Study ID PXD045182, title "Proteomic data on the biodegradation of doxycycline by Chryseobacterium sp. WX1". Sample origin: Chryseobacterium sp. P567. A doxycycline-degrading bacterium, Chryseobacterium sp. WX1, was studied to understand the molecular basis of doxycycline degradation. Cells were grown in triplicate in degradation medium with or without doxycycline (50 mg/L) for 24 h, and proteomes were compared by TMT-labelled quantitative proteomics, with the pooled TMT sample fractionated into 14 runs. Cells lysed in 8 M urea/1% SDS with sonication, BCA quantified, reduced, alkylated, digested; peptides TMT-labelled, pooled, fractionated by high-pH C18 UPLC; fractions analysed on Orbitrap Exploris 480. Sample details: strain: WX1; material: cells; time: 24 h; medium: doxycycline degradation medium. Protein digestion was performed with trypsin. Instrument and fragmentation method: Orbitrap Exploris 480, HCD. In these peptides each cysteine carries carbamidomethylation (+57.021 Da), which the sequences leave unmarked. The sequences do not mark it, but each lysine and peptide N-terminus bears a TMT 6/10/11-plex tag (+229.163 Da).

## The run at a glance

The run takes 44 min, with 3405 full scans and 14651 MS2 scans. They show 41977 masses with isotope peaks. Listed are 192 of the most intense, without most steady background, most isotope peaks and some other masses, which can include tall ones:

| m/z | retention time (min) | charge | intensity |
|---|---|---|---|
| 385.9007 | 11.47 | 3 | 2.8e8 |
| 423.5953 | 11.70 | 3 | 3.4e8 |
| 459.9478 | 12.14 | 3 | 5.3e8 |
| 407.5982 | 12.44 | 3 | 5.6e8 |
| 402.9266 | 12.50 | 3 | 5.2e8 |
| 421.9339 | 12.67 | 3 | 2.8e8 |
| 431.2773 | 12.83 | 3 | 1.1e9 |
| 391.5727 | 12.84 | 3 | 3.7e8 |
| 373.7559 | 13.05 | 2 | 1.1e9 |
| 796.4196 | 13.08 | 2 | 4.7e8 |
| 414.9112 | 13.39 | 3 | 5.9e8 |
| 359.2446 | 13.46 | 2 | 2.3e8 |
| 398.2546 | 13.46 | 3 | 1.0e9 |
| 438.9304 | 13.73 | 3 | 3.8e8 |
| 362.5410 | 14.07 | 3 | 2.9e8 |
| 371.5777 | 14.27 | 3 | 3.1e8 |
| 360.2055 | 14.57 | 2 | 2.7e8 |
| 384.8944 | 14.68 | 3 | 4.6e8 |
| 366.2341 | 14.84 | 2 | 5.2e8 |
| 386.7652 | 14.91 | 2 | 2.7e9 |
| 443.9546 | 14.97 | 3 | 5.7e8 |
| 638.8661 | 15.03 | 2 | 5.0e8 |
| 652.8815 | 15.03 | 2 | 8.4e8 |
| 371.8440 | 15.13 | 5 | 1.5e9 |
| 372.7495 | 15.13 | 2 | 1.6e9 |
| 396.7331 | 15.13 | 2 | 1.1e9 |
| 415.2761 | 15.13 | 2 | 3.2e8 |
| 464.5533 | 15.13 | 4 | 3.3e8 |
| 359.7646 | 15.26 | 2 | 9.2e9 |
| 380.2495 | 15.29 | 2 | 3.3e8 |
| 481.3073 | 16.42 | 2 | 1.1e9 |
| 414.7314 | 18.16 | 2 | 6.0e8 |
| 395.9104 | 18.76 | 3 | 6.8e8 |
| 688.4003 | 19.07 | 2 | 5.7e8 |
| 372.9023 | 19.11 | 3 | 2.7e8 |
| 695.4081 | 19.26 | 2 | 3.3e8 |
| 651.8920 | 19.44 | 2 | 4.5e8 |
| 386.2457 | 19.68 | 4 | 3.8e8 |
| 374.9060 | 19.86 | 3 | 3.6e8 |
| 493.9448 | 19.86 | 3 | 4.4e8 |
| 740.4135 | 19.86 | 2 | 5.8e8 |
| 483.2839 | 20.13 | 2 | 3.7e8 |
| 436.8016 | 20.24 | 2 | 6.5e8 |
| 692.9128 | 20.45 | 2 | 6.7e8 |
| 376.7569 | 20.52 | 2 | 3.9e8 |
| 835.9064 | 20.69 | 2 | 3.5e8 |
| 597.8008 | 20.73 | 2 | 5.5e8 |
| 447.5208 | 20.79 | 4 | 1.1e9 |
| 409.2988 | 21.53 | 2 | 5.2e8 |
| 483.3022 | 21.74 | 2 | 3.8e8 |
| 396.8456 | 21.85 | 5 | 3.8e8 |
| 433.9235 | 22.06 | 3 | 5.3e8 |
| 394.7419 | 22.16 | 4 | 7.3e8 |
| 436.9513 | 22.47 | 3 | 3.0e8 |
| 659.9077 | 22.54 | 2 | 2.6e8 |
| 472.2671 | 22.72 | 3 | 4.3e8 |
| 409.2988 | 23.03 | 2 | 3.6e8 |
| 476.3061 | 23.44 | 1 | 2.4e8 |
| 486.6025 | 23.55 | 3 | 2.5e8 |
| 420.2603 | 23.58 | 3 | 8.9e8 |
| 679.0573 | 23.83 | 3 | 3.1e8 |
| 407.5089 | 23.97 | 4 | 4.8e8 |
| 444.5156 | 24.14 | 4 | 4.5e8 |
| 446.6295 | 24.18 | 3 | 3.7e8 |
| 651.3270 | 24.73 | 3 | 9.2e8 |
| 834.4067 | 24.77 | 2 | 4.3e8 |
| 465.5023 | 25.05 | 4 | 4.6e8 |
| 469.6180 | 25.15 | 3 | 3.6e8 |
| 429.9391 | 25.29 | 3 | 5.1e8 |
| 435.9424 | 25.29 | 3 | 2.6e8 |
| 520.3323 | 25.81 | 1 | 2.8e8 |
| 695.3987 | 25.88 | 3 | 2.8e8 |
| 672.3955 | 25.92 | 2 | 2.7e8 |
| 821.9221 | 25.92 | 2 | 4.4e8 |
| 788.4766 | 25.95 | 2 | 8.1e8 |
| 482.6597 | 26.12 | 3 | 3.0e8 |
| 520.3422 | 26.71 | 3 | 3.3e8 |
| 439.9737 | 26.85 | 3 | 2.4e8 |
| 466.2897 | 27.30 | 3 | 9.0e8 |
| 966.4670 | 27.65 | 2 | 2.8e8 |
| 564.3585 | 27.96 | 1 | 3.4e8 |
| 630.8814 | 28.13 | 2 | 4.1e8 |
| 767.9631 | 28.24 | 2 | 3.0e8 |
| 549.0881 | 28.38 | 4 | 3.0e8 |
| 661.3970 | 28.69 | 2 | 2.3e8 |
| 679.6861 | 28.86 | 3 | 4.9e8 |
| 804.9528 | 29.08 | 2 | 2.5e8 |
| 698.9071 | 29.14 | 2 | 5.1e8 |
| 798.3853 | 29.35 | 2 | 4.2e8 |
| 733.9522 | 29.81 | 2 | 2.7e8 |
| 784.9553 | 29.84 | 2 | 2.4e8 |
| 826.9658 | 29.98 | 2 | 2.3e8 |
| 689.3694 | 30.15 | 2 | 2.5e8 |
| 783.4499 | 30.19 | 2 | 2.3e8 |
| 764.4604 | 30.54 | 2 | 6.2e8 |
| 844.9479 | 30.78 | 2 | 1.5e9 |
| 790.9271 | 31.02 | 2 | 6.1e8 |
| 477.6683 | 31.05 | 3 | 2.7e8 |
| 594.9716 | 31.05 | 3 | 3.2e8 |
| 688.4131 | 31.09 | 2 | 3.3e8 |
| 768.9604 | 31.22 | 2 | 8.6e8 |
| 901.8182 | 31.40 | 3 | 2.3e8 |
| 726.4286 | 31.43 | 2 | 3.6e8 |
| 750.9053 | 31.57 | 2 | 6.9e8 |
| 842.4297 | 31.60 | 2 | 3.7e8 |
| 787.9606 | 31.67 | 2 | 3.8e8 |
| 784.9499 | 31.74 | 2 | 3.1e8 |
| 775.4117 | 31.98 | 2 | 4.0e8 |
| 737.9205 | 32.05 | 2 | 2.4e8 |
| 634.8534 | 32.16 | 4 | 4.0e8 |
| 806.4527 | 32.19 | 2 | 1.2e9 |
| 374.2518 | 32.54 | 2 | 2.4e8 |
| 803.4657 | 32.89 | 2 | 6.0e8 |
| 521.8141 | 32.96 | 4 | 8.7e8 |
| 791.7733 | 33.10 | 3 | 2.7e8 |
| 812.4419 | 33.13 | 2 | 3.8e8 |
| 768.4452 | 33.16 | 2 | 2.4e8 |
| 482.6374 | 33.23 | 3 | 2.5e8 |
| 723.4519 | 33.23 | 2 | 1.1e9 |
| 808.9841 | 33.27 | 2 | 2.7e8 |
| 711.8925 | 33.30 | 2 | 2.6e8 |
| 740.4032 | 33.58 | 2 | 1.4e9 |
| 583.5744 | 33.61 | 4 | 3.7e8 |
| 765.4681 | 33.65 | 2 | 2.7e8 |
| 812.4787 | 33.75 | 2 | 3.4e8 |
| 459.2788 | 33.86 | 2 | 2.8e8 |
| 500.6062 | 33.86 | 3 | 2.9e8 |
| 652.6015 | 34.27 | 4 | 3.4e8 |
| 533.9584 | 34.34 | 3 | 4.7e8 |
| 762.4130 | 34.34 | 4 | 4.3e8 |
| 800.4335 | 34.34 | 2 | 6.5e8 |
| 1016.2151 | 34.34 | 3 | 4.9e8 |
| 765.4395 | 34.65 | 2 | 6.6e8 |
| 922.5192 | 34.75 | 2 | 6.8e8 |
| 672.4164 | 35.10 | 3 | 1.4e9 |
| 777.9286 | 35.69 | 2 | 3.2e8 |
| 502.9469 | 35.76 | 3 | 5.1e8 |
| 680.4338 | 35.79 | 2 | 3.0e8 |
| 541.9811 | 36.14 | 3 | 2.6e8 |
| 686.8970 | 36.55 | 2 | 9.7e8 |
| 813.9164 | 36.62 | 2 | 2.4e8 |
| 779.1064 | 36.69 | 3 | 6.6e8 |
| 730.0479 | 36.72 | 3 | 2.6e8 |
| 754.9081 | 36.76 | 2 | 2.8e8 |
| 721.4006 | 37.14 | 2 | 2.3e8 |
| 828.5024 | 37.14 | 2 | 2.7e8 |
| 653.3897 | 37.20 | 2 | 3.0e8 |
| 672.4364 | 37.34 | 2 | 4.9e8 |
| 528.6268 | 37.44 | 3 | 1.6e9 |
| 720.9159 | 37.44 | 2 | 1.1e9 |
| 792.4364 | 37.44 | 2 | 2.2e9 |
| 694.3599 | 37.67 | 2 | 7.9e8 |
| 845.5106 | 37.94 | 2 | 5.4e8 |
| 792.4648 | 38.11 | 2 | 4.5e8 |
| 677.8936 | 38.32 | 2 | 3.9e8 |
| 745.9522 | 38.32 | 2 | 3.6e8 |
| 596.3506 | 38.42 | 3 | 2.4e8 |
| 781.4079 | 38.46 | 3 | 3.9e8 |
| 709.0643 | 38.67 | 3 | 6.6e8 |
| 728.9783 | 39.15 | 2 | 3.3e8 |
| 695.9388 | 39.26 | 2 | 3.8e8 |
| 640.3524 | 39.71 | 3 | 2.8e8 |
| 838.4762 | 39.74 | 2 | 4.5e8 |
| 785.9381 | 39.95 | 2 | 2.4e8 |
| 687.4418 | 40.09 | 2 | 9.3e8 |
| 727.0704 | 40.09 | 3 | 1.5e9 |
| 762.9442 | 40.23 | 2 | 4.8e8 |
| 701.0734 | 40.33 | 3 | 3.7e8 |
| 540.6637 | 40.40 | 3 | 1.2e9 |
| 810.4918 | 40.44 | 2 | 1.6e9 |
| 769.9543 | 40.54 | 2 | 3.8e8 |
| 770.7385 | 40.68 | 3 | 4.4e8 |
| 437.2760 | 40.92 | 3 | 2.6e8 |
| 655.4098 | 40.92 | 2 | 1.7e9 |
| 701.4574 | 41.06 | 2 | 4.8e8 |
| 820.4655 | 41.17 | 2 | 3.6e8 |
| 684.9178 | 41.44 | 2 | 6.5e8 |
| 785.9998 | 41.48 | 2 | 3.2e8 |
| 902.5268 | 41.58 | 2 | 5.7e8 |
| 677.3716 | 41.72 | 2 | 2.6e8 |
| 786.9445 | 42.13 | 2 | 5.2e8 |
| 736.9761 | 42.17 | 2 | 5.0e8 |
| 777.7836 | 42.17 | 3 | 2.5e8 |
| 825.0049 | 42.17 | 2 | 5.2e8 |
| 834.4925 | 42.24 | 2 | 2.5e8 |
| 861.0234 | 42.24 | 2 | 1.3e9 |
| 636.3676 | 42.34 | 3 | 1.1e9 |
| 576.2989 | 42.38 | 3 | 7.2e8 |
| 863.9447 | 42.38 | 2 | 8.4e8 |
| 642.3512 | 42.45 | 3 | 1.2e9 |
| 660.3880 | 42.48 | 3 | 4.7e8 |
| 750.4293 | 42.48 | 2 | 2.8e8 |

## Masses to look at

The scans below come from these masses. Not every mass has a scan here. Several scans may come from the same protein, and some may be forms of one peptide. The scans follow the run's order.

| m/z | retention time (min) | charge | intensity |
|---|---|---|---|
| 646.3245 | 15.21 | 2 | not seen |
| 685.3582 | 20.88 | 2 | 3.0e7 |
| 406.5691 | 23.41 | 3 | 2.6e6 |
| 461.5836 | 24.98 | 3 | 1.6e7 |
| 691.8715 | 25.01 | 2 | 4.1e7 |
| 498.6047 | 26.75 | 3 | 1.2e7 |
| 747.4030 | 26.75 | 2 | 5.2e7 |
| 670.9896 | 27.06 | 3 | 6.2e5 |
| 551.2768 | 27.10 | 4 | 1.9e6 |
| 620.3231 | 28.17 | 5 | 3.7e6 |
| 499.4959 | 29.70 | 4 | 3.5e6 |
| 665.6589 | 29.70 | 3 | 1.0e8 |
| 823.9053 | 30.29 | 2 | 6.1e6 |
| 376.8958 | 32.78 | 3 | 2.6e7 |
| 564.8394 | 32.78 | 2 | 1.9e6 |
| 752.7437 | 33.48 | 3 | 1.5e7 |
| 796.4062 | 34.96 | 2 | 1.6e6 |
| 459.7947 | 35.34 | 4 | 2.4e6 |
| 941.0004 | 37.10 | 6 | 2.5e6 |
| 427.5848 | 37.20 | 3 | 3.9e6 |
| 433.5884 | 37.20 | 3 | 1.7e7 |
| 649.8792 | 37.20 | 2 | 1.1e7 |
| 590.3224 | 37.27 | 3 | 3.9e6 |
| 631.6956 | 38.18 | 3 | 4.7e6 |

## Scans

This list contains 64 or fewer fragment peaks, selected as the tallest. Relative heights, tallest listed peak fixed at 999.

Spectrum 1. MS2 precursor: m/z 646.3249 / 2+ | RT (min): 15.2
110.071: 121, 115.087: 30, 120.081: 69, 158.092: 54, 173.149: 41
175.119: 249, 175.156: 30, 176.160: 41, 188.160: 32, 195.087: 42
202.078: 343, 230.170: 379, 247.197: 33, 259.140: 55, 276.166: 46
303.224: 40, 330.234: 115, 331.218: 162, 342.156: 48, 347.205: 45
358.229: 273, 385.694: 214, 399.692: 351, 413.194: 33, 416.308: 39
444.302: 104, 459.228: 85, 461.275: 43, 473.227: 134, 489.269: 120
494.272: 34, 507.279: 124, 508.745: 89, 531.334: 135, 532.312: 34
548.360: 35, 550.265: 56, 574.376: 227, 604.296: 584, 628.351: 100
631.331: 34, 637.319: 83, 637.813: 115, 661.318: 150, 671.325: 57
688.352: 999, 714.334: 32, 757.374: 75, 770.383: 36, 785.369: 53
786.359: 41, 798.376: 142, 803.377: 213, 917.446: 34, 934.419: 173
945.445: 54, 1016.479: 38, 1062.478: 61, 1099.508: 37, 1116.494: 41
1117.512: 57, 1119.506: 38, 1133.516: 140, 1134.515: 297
Fragment annotation: y1 175.119, y2 276.166, y3 347.205, y4 494.272, y5 631.331, y6 688.352, y7 803.377, y8 934.419, b1 358.229, b2 489.269, b3 604.296, b4 661.318, b5 798.376, b5++ 399.692, b6 945.445, b6++ 473.227, b7 1016.479, b7++ 508.745, y1-NH3 158.092, y2-NH3 259.140, y6-NH3 671.325, y7-H2O 785.369, y7-NH3 786.359, b8-H2O++ 550.265, a1 330.234, a2 461.275, a5 770.383, a6 917.446, precursor-H2O++ 637.319, precursor-NH3++ 637.813, GH internal 195.087, GHF internal 342.156, GHFA internal 413.194, immonium H 110.071, immonium F 120.081, tag ion 230.170
Candidate peptides:
1) QMN(deam)GHFATR	confident, 99%

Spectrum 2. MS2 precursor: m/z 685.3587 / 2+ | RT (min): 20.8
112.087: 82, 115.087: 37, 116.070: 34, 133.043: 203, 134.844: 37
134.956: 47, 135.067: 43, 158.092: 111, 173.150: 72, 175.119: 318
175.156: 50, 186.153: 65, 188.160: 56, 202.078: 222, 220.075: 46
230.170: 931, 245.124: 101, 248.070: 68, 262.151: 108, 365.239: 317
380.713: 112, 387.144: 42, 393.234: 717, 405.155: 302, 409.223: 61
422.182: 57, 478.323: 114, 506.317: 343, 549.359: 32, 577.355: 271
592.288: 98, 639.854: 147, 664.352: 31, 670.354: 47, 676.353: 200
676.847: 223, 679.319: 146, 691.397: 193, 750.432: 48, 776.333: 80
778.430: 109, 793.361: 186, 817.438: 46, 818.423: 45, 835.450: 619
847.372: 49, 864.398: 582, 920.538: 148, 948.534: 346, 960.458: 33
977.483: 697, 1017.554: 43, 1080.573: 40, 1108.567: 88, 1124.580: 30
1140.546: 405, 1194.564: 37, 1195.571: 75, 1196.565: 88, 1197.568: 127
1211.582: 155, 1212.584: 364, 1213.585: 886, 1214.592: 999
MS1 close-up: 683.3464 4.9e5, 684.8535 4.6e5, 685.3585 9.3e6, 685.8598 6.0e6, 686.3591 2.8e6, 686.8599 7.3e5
Fragment annotation: y1 175.119, y2 262.151, y3 422.182, y5 592.288, y6 679.319, y7 793.361, y8 864.398, y9 977.483, b1 393.234, b2 506.317, b3 577.355, b4 691.397, b5 778.430, b6 835.450, b7 948.534, b8 1108.567, y1-NH3 158.092, y2-NH3 245.124, y3-NH3 405.155, y7-NH3 776.333, y8-NH3 847.372, y9-NH3 960.458, b6-H2O 817.438, b6-NH3 818.423, a1 365.239, a2 478.323, a3 549.359, a5 750.432, a7 920.538, a8 1080.573, precursor-H2O++ 676.353, precursor-NH3++ 676.847, CS-CO internal 220.075, CS internal 248.070, immonium R-NH3 112.087, immonium C(cam) 133.043, tag ion 230.170
Candidate peptides:
1) YIANSGICSR	confident, 99%

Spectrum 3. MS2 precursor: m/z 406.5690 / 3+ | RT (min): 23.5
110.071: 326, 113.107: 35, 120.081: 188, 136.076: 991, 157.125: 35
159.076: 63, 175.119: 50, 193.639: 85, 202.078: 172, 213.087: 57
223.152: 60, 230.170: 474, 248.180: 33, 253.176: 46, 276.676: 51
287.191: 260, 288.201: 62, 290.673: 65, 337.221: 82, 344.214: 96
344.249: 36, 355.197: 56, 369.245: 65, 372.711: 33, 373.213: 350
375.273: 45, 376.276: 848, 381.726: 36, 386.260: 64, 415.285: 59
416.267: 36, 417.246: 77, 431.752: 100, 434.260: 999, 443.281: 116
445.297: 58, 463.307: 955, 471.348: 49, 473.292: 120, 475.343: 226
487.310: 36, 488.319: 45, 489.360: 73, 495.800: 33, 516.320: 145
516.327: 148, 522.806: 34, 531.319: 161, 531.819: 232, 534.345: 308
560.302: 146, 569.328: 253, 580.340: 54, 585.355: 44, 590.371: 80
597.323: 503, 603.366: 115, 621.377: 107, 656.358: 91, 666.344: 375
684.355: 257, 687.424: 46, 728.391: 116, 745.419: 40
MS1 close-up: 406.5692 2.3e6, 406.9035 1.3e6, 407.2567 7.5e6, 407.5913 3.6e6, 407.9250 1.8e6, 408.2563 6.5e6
Fragment annotation: y1 376.276, y2 463.307, y3 534.345, y4 621.377, b1 287.191, b2 434.260, b3 597.323, b4 684.355, y2-H2O 445.297, y2-H2O++ 223.152, y4-H2O 603.366, b4-H2O 666.344, a3 569.328, a4 656.358, SA internal 159.076, immonium F 120.081, immonium Y 136.076, tag ion 230.170
Candidate peptides:
1) GFYSASK	confident, 99%

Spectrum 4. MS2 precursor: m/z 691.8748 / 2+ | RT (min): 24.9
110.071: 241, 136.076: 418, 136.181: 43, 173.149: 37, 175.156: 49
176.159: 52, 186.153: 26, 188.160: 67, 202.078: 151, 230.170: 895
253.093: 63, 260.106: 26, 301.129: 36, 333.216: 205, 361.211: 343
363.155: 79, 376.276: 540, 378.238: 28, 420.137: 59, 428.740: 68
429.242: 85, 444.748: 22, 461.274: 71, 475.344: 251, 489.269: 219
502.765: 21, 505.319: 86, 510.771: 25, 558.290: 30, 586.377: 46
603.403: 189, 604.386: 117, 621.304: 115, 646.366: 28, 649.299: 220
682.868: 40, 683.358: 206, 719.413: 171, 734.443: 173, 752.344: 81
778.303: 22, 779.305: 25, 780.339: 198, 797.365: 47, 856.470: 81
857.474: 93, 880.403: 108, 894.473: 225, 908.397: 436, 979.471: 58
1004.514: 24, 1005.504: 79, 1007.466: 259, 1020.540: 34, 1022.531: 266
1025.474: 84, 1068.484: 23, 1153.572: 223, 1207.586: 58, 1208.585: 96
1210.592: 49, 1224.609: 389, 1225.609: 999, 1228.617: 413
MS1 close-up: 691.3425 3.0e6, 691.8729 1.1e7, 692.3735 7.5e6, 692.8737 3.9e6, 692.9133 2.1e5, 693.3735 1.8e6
Fragment annotation: y1 376.276, y2 475.344, y3 603.403, y4 734.443, y5 894.473, y6 1022.531, b1 361.211, b2 489.269, b3 649.299, b4 780.339, b5 908.397, b6 1007.466, y3-NH3 586.377, y6-NH3 1005.504, a1 333.216, a2 461.274, a3 621.304, a4 752.344, a5 880.403, a6 979.471, precursor-H2O++ 682.868, precursor-NH3++ 683.358, MQ internal 260.106, QCM internal 420.137, tag ion 230.170
Candidate peptides:
1) MQCMQVK	confident, 99%

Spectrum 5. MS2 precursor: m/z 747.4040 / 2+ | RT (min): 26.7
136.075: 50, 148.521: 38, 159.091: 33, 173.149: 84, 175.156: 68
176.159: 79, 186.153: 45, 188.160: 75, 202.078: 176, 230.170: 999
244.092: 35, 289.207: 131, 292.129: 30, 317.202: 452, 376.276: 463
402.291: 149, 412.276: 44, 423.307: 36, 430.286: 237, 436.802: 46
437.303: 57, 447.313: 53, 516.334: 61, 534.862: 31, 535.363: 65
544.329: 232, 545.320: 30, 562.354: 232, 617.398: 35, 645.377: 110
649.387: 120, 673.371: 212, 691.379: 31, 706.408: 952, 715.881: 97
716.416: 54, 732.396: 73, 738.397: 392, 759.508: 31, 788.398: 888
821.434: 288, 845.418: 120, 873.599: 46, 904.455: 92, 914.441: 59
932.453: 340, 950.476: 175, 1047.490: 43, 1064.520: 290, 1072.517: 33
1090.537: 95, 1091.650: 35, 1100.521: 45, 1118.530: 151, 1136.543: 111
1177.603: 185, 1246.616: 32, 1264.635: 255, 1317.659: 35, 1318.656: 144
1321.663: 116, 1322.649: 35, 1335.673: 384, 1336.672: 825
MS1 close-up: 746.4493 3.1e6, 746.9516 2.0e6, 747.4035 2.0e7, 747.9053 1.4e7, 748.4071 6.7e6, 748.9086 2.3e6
Fragment annotation: y1 376.276, y2 562.354, y3 649.387, y4 706.408, y5 821.434, y6 950.476, y7 1064.520, y8 1177.603, b1 317.202, b2 430.286, b3 544.329, b4 673.371, b5 788.398, b6 845.418, b7 932.453, b8 1118.530, y7-NH3 1047.490, b2-H2O 412.276, b7-H2O 914.441, b8-H2O 1100.521, a1 289.207, a2 402.291, a3 516.334, a4 645.377, a7 904.455, a8 1090.537, precursor-H2O++ 738.397, NE internal 244.092, immonium W 159.091, tag ion 230.170
Candidate peptides:
1) SLNEDGSWK	confident, 99%

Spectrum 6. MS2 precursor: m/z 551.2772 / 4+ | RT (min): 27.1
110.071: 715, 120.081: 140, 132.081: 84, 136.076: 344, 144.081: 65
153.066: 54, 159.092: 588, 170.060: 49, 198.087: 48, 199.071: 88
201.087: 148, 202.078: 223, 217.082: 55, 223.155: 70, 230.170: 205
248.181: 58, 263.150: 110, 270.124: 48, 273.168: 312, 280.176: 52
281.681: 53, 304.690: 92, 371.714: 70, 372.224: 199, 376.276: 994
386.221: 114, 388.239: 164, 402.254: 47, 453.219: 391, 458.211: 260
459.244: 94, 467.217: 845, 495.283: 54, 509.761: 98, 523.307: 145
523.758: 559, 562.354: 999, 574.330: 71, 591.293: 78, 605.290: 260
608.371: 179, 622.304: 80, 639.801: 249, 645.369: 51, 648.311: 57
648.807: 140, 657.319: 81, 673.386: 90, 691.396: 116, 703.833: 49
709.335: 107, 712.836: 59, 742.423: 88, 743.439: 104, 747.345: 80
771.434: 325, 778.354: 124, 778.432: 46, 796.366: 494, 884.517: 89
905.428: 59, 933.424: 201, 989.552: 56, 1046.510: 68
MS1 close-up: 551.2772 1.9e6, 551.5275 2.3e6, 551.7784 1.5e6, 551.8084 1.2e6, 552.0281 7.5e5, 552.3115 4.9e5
Fragment annotation: y1 376.276, y2 562.354, y2++ 281.681, b2 459.244, b3 622.304, b4 709.335, b5 796.366, b6 933.424, b6++ 467.217, b7 1046.510, b7++ 523.758, b8++ 605.290, b9++ 648.807, y2-NH3++ 273.168, y3-NH3 673.386, b5-H2O 778.354, b6-H2O++ 458.211, b9-H2O++ 639.801, a6 905.428, SE-H2O internal 199.071, SE internal 217.082, immonium H 110.071, immonium Y 136.076, immonium W 159.092, tag ion 230.170
Candidate peptides:
1) DNYSSHLYSESQWK	confident, 99%

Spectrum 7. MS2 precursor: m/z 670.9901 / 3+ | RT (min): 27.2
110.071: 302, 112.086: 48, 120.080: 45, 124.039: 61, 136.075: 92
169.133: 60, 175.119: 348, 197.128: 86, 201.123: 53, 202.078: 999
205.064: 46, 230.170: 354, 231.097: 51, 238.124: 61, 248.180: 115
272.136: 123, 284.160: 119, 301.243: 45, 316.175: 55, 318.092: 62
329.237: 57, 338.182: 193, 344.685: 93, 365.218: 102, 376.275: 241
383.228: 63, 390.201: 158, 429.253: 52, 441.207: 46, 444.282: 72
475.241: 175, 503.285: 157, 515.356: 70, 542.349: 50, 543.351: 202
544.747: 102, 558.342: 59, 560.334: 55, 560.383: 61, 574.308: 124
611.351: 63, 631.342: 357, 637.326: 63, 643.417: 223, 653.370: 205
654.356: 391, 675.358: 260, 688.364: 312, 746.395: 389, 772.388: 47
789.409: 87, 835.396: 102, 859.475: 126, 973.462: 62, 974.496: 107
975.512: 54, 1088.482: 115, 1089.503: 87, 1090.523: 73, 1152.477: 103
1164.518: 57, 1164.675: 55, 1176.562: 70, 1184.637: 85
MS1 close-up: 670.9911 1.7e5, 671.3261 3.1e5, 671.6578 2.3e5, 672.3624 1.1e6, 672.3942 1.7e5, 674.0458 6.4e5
Fragment annotation: y1 175.119, y2 338.182, y3 475.241, y3++ 238.124, y4 574.308, y5 675.358, y6 746.395, y7 859.475, y8 974.496, y10 1176.562, b1 390.201, b2 503.285, b3 631.342, b4 688.364, b5 835.396, b8 1152.477, b7-CH4SO 973.462, b8-CH4SO 1088.482, SDD internal 318.092, immonium H 110.071, immonium R-NH3 112.086, immonium Y 136.075, tag ion 230.170
Candidate peptides:
1) CLQGM(ox)SDDLATVHYR	confident, 99%

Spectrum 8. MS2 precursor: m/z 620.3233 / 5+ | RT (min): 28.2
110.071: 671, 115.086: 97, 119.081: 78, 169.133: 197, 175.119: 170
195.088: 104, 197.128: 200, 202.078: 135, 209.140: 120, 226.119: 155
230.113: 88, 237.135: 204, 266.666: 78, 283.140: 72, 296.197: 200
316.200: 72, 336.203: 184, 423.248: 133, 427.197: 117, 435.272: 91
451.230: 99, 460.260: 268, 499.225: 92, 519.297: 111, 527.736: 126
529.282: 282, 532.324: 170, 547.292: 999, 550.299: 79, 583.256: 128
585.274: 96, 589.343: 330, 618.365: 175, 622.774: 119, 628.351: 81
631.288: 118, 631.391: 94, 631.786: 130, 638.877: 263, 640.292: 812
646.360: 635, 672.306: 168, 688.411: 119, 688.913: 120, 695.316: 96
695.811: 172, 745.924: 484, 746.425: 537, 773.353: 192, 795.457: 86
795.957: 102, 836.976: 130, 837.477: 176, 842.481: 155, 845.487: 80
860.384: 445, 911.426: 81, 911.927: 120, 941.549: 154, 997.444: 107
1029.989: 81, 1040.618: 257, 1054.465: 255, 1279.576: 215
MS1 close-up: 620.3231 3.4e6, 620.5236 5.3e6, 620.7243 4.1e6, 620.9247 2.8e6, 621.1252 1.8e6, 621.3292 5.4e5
Fragment annotation: y1 175.119, y5 585.274, y6 672.306, y7 773.353, y8 860.384, y9 997.444, y9++ 499.225, y10 1054.465, y10++ 527.736, y12 1279.576, y12++ 640.292, y12+++ 427.197, y17++ 911.426, b2 460.260, b3 547.292, b4 646.360, b6 842.481, b7 941.549, b8 1040.618, b9++ 589.343, b10++ 638.877, b11++ 688.411, b12++ 745.924, b13++ 795.457, y11-NH3++ 583.256, y12-H2O++ 631.288, y13-H2O++ 695.316, y13-NH3++ 695.811, b3-H2O 529.282, b4-H2O 628.351, b14-H2O++ 836.976, a3 519.297, a4 618.365, VP-CO internal 169.133, GH internal 195.088, VP internal 197.128, VH-CO internal 209.140, QP internal 226.119, TQ internal 230.113, VH internal 237.135, PQG internal 283.140, VPV internal 296.197, VVH internal 336.203, VVVH internal 435.272, HVVD internal 451.230, PVVVH internal 532.324, PVVVHV internal 631.391, immonium H 110.071, y12-H2O++ M+1 631.786, b11++ M+1 688.913, b12++ M+1 746.425, b13++ M+1 795.957, b14-H2O++ M+1 837.477, y17++ M+1 911.927
Candidate peptides:
1) TESVPVVVHVVDVTQPQGHSTSGSHER	confident, 99%

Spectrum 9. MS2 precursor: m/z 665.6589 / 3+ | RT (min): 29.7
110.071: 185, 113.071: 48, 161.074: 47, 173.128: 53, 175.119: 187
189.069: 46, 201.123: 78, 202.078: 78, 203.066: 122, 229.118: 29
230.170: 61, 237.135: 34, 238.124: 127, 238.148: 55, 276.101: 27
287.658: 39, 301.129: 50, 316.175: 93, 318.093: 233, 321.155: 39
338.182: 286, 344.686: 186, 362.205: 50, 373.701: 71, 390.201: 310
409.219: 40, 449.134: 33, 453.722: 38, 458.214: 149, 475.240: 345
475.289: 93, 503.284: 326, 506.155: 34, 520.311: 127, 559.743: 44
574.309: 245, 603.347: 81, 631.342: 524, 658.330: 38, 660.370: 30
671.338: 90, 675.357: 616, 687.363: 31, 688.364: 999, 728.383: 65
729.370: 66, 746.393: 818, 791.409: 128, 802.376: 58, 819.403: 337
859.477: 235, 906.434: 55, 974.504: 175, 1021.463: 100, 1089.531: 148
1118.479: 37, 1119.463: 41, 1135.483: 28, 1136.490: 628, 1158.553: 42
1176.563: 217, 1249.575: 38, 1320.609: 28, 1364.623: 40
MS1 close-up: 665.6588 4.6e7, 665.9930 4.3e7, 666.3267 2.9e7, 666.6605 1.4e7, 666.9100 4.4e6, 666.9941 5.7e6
Compared with scan 7, this peptide measures about 15.99 Da lighter. Shared peaks include scan 7's y3, y3++, y4, y5, y6, y7, y8 and y10. Shifted by that mass: that scan's b5 to 819.403, b8 to 1136.490.
Fragment annotation: y1 175.119, y2 338.182, y3 475.240, y3++ 238.124, y4 574.309, y4++ 287.658, y5 675.357, y6 746.393, y6++ 373.701, y7 859.477, y8 974.504, y9 1089.531, y10 1176.563, y12 1364.623, b1 390.201, b2 503.284, b3 631.342, b4 688.364, b5 819.403, b6 906.434, b7 1021.463, b8 1136.490, b9 1249.575, b10 1320.609, y2-NH3 321.155, y3-NH3 458.214, y5-NH3 658.330, y6-H2O 728.383, y6-NH3 729.370, y10-H2O 1158.553, b4-NH3 671.338, b5-NH3 802.376, b8-H2O 1118.479, b8-NH3 1119.463, a1 362.205, a2 475.289, a3 603.347, a4 660.370, a5 791.409, GM-CO internal 161.074, TV-CO internal 173.128, GM internal 189.069, TV internal 201.123, SD internal 203.066, DL internal 229.118, VH internal 237.135, GMS internal 276.101, HY internal 301.129, SDD internal 318.093, ATVH internal 409.219, MSDD internal 449.134, immonium H 110.071, tag ion 230.170
Candidate peptides:
1) CLQGMSDDLATVHYR	confident, 99%

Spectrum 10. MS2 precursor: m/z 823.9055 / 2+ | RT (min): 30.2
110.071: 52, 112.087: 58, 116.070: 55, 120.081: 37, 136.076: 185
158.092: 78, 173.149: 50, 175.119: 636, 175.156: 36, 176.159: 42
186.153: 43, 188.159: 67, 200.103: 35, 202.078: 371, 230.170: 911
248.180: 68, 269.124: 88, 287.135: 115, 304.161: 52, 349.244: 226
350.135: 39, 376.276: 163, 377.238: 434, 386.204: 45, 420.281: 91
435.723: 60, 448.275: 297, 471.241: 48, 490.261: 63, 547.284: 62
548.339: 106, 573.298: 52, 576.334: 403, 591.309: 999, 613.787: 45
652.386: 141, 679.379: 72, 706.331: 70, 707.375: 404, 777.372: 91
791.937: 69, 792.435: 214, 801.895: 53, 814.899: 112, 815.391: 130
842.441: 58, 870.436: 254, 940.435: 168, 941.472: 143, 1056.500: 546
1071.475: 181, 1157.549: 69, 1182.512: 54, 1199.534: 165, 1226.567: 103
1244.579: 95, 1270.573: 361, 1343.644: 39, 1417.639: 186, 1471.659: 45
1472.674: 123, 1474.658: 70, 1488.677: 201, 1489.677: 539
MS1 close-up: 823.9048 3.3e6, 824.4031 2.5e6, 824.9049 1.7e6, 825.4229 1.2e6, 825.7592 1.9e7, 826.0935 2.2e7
Fragment annotation: y1 175.119, y2 304.161, y4 490.261, y5 591.309, y6 706.331, y7 777.372, y8 940.435, y9 1071.475, y10 1199.534, y11 1270.573, b1 377.238, b2 448.275, b3 576.334, b4 707.375, b5 870.436, b6 941.472, b7 1056.500, b8 1157.549, b9 1244.579, b10 1343.644, y1-NH3 158.092, y2-NH3 287.135, y3-NH3 386.204, y5-H2O 573.298, y10-NH3 1182.512, b9-H2O 1226.567, a1 349.244, a2 420.281, a3 548.339, a4 679.379, a5 842.441, precursor-H2O++ 814.899, precursor-NH3++ 815.391, AQ internal 200.103, YAD internal 350.135, immonium R-NH3 112.087, immonium F 120.081, immonium Y 136.076, tag ion 230.170
Candidate peptides:
1) FAQMYADTSVER	confident, 99%

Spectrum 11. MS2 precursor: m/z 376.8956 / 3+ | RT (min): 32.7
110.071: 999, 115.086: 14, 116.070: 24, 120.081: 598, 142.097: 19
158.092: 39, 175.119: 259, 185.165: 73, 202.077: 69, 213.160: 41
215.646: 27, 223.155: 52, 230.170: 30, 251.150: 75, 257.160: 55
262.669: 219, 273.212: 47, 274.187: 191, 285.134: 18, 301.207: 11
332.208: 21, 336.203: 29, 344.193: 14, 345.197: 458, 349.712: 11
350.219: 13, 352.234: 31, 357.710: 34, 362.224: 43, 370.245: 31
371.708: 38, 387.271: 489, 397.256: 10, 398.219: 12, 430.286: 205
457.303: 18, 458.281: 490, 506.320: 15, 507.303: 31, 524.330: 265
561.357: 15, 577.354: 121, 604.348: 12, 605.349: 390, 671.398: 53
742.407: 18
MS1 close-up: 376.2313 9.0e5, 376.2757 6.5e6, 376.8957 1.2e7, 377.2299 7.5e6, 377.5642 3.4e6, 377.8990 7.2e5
Fragment annotation: y1 175.119, y2 274.187, y3 387.271, y4 524.330, y4++ 262.669, y5 671.398, y5++ 336.203, b1 345.197, b2 458.281, b3 605.349, b4 742.407, b4++ 371.708, y1-NH3 158.092, y2-NH3 257.160, y3-NH3 370.245, y4-H2O 506.320, y4-NH3 507.303, a2 430.286, a3 577.354, LV-CO internal 185.165, LV internal 213.160, HL-CO internal 223.155, HL internal 251.150, FH internal 285.134, HLV internal 350.219, IFH internal 398.219, immonium H 110.071, immonium F 120.081, tag ion 230.170
Candidate peptides:
1) DIFHLVR	confident, 99%

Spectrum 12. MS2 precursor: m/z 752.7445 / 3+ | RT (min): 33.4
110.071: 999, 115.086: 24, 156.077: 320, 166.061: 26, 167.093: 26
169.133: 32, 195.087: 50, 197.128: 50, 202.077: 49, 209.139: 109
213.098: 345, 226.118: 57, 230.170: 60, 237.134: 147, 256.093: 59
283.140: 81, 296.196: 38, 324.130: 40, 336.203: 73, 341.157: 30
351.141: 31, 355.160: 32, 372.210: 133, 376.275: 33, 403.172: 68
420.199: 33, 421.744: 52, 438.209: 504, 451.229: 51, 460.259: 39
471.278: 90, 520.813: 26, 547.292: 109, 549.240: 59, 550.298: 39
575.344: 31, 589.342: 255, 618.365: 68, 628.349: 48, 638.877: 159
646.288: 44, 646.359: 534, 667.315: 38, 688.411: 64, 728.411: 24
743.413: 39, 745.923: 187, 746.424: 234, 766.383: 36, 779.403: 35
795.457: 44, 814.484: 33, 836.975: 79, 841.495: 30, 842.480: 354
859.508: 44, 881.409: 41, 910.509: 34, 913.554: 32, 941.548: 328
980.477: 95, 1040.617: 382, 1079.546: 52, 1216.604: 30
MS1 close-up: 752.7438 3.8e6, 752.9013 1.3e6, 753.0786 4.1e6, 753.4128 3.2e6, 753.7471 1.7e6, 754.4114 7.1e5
Against scan 8, this peptide measures about 841.37 Da lighter. The peaks in common include that scan's b6, b7, b8, b9++, b10++, b11++, b12++ and b13++. Shifted by that mass: that scan's y9 to 156.077 (y1 here), y10 to 213.098 (y2 here), y12 to 438.209 (y4 here).
Fragment annotation: y1 156.077, y2 213.098, y3 341.157, y4 438.209, y6 667.315, y7 766.383, y8 881.409, y9 980.477, y10 1079.546, y11 1216.604, b2 460.259, b3 547.292, b4 646.359, b5 743.413, b6 842.480, b7 941.548, b8 1040.617, b9++ 589.342, b10++ 638.877, b11++ 688.411, b12++ 745.923, b13++ 795.457, y2-H2O 195.087, y3-NH3 324.130, y4-H2O 420.199, y5-NH3 549.240, b4-H2O 628.349, b14-H2O++ 836.975, a4 618.365, a6 814.484, a7 913.554, VP-CO internal 169.133, VP internal 197.128, VH-CO internal 209.139, QP internal 226.118, VH internal 237.134, PQG internal 283.140, VPV internal 296.196, VVH internal 336.203, HVVD internal 451.229, immonium H 110.071, tag ion 230.170, b12++ M+1 746.424
Candidate peptides:
1) TESVPVVVHVVDVTQPQGH	confident, 99%

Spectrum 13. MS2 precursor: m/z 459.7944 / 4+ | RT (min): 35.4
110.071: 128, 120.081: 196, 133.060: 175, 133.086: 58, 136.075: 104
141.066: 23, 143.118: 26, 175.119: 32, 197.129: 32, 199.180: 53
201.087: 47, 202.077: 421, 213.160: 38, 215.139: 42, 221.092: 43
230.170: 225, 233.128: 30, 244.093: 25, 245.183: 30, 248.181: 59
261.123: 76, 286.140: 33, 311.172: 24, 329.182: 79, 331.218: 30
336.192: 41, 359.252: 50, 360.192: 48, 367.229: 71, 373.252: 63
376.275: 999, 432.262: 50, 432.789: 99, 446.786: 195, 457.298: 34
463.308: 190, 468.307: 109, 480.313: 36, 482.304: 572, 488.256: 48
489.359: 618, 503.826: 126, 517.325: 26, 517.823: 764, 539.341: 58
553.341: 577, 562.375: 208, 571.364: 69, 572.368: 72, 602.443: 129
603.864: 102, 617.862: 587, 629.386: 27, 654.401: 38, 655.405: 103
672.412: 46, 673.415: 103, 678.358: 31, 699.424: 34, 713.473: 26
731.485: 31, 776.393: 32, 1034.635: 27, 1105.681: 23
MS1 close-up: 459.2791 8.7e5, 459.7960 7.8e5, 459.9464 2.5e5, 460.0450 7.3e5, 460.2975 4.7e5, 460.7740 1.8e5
Fragment annotation: y1 376.275, y2 489.359, y2++ 245.183, y3 602.443, y4 731.485, b3++ 373.252, b4++ 446.786, b5++ 482.304, b6 1034.635, b6++ 517.823, b7 1105.681, b7++ 553.341, b8++ 617.862, y1-NH3 359.252, y4-H2O 713.473, AE internal 201.087, immonium F 120.081, tag ion 230.170
Candidate peptides:
1) KASFAAAELLK	confident, 99%

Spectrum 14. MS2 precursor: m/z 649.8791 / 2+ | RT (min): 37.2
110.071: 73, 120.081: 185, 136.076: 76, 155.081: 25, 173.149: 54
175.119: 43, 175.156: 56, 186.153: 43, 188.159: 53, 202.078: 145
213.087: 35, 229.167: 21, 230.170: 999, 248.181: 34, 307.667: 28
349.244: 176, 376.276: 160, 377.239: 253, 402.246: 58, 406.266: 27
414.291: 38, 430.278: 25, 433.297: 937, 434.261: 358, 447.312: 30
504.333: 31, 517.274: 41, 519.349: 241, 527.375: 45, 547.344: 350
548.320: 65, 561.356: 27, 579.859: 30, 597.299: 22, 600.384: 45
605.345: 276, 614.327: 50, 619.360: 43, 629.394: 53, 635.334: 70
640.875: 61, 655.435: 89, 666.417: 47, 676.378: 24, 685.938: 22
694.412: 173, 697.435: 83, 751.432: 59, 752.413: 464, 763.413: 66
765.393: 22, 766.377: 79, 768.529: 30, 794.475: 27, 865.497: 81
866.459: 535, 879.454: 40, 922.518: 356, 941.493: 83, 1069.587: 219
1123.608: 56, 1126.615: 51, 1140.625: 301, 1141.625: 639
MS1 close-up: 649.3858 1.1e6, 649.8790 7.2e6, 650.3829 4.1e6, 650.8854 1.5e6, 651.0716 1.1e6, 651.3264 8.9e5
Fragment annotation: y1 376.276, y2 433.297, y3 548.320, y4 605.345, y5 752.413, y6 865.497, y7 922.518, b1 377.239, b2 434.261, b3 547.344, b4 694.412, b5 751.432, b6 866.459, a1 349.244, a2 406.266, a3 519.349, a4 666.417, precursor-H2O++ 640.875, immonium F 120.081, tag ion 230.170
Candidate peptides:
1) FGIFGDGK	confident, 99%

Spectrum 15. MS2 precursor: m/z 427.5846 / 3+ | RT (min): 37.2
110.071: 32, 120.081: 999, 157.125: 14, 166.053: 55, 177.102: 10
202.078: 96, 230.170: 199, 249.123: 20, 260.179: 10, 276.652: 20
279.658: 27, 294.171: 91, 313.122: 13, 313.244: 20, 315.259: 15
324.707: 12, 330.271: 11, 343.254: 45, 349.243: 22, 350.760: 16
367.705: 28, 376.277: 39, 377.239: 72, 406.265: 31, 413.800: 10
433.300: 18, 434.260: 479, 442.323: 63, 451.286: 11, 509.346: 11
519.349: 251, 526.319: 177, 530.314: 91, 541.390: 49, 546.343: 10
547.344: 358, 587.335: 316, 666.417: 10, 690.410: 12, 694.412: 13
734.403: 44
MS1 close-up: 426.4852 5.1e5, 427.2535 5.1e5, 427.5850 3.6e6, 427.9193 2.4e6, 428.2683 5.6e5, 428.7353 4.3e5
Relative to scan 14, the neutral mass is about 18.01 Da lighter. Shared peaks include that scan's b1, b2, b3, b4, y1 and y2. Moved by the same mass: that scan's y3 to 530.314, y4 to 587.335, y5 to 734.403.
Fragment annotation: y1 376.277, y2 433.300, y3 530.314, y4 587.335, y4++ 294.171, y5 734.403, y5++ 367.705, b1 377.239, b2 434.260, b3 547.344, b4 694.412, a1 349.243, a2 406.265, a3 519.349, a4 666.417, immonium F 120.081, tag ion 230.170
Candidate peptides:
1) FGIFGD(-h2o)GK	probable, 90%

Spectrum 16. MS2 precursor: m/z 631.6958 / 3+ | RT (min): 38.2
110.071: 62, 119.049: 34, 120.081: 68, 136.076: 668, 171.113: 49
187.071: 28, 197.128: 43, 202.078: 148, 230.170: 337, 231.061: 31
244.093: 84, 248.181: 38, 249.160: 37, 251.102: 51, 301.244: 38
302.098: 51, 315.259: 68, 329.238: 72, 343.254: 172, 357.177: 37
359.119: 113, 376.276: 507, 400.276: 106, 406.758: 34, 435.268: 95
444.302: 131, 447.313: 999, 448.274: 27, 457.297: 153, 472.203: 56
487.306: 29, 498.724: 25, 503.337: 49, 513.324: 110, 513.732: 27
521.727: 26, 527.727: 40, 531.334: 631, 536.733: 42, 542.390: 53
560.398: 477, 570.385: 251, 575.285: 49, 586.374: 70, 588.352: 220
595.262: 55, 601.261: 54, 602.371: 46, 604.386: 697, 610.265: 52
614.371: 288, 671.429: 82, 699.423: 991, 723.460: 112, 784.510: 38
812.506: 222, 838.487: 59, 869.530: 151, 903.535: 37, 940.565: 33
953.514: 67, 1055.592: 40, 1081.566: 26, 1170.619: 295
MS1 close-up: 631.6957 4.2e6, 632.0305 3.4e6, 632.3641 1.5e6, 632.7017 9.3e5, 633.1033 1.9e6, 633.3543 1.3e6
Fragment annotation: y1 376.276, y2 447.313, y3 560.398, y4 723.460, y5 838.487, y6 953.514, y8 1081.566, b1 329.238, b2 400.276, b3 457.297, b4 570.385, b5 699.423, b6 812.506, b7 869.530, b8 940.565, b9 1055.592, b10 1170.619, y3-H2O 542.390, a1 301.244, a5 671.429, a6 784.510, GL internal 171.113, AD internal 187.071, DD internal 231.061, GAD internal 244.093, ADD internal 302.098, IGAD internal 357.177, GADD internal 359.119, immonium Y 136.076, tag ion 230.170
Candidate peptides:
1) VAGLEIGADDYLAK	confident, 99%

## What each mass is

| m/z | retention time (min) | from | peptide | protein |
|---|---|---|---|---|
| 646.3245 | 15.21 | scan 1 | QMN(deam)GHFATR | Transketolase (A0A411DMD5) |
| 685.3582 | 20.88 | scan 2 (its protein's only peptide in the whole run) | YIANSGICSR | Pseudouridine synthase (A0A411DU56) (rests on one peptide) |
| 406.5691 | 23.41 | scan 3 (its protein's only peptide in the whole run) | GFYSASK | SDR family oxidoreductase (A0A411DHN6) (rests on one peptide) |
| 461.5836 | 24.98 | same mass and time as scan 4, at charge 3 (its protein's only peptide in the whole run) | MQCMQVK | DUF4377 domain-containing protein (A0A411DTY4) (rests on one peptide) |
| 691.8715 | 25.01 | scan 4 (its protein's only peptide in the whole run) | MQCMQVK | DUF4377 domain-containing protein (A0A411DTY4) (rests on one peptide) |
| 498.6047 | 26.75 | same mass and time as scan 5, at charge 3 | SLNEDGSWK | a variant or close relative of Transketolase (A0A411DMD5) |
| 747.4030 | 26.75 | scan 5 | SLNEDGSWK | a variant or close relative of Transketolase (A0A411DMD5) |
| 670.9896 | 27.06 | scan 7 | CLQGM(ox)SDDLATVHYR | Transketolase (A0A411DMD5) |
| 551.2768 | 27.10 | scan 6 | DNYSSHLYSESQWK | Transketolase (A0A411DMD5) (or a close relative) |
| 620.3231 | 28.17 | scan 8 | TESVPVVVHVVDVTQPQGHSTSGSHER | Transketolase (A0A411DMD5) |
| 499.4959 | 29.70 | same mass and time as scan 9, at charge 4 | CLQGMSDDLATVHYR | Transketolase (A0A411DMD5) |
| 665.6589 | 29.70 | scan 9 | CLQGMSDDLATVHYR | Transketolase (A0A411DMD5) |
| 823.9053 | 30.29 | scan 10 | FAQMYADTSVER | Transketolase (A0A411DMD5) |
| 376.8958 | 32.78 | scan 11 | DIFHLVR | Transketolase (A0A411DMD5) |
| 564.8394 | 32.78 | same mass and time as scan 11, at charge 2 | DIFHLVR | Transketolase (A0A411DMD5) |
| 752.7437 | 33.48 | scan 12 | TESVPVVVHVVDVTQPQGH | Transketolase (A0A411DMD5) |
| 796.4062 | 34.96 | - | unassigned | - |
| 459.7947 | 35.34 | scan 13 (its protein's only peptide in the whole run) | KASFAAAELLK | Metal-dependent hydrolase (A0A411DN14) (rests on one peptide) |
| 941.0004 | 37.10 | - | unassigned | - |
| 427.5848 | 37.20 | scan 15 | FGIFGD(-h2o)GK | Transketolase (A0A411DMD5) |
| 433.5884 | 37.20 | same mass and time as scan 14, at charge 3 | FGIFGDGK | Transketolase (A0A411DMD5) |
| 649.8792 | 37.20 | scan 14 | FGIFGDGK | Transketolase (A0A411DMD5) |
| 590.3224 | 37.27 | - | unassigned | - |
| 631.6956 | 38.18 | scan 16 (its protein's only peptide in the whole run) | VAGLEIGADDYLAK | DNA-binding response regulator (A0AAD0YUQ9) (rests on one peptide) |

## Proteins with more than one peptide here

- Scans 1, 5, 6, 7, 8, 9, 10, 11, 12, 14 and 15: 9 peptides of Transketolase (EU348_10100, A0A411DMD5, Chryseobacterium indologenes) or of its close relatives.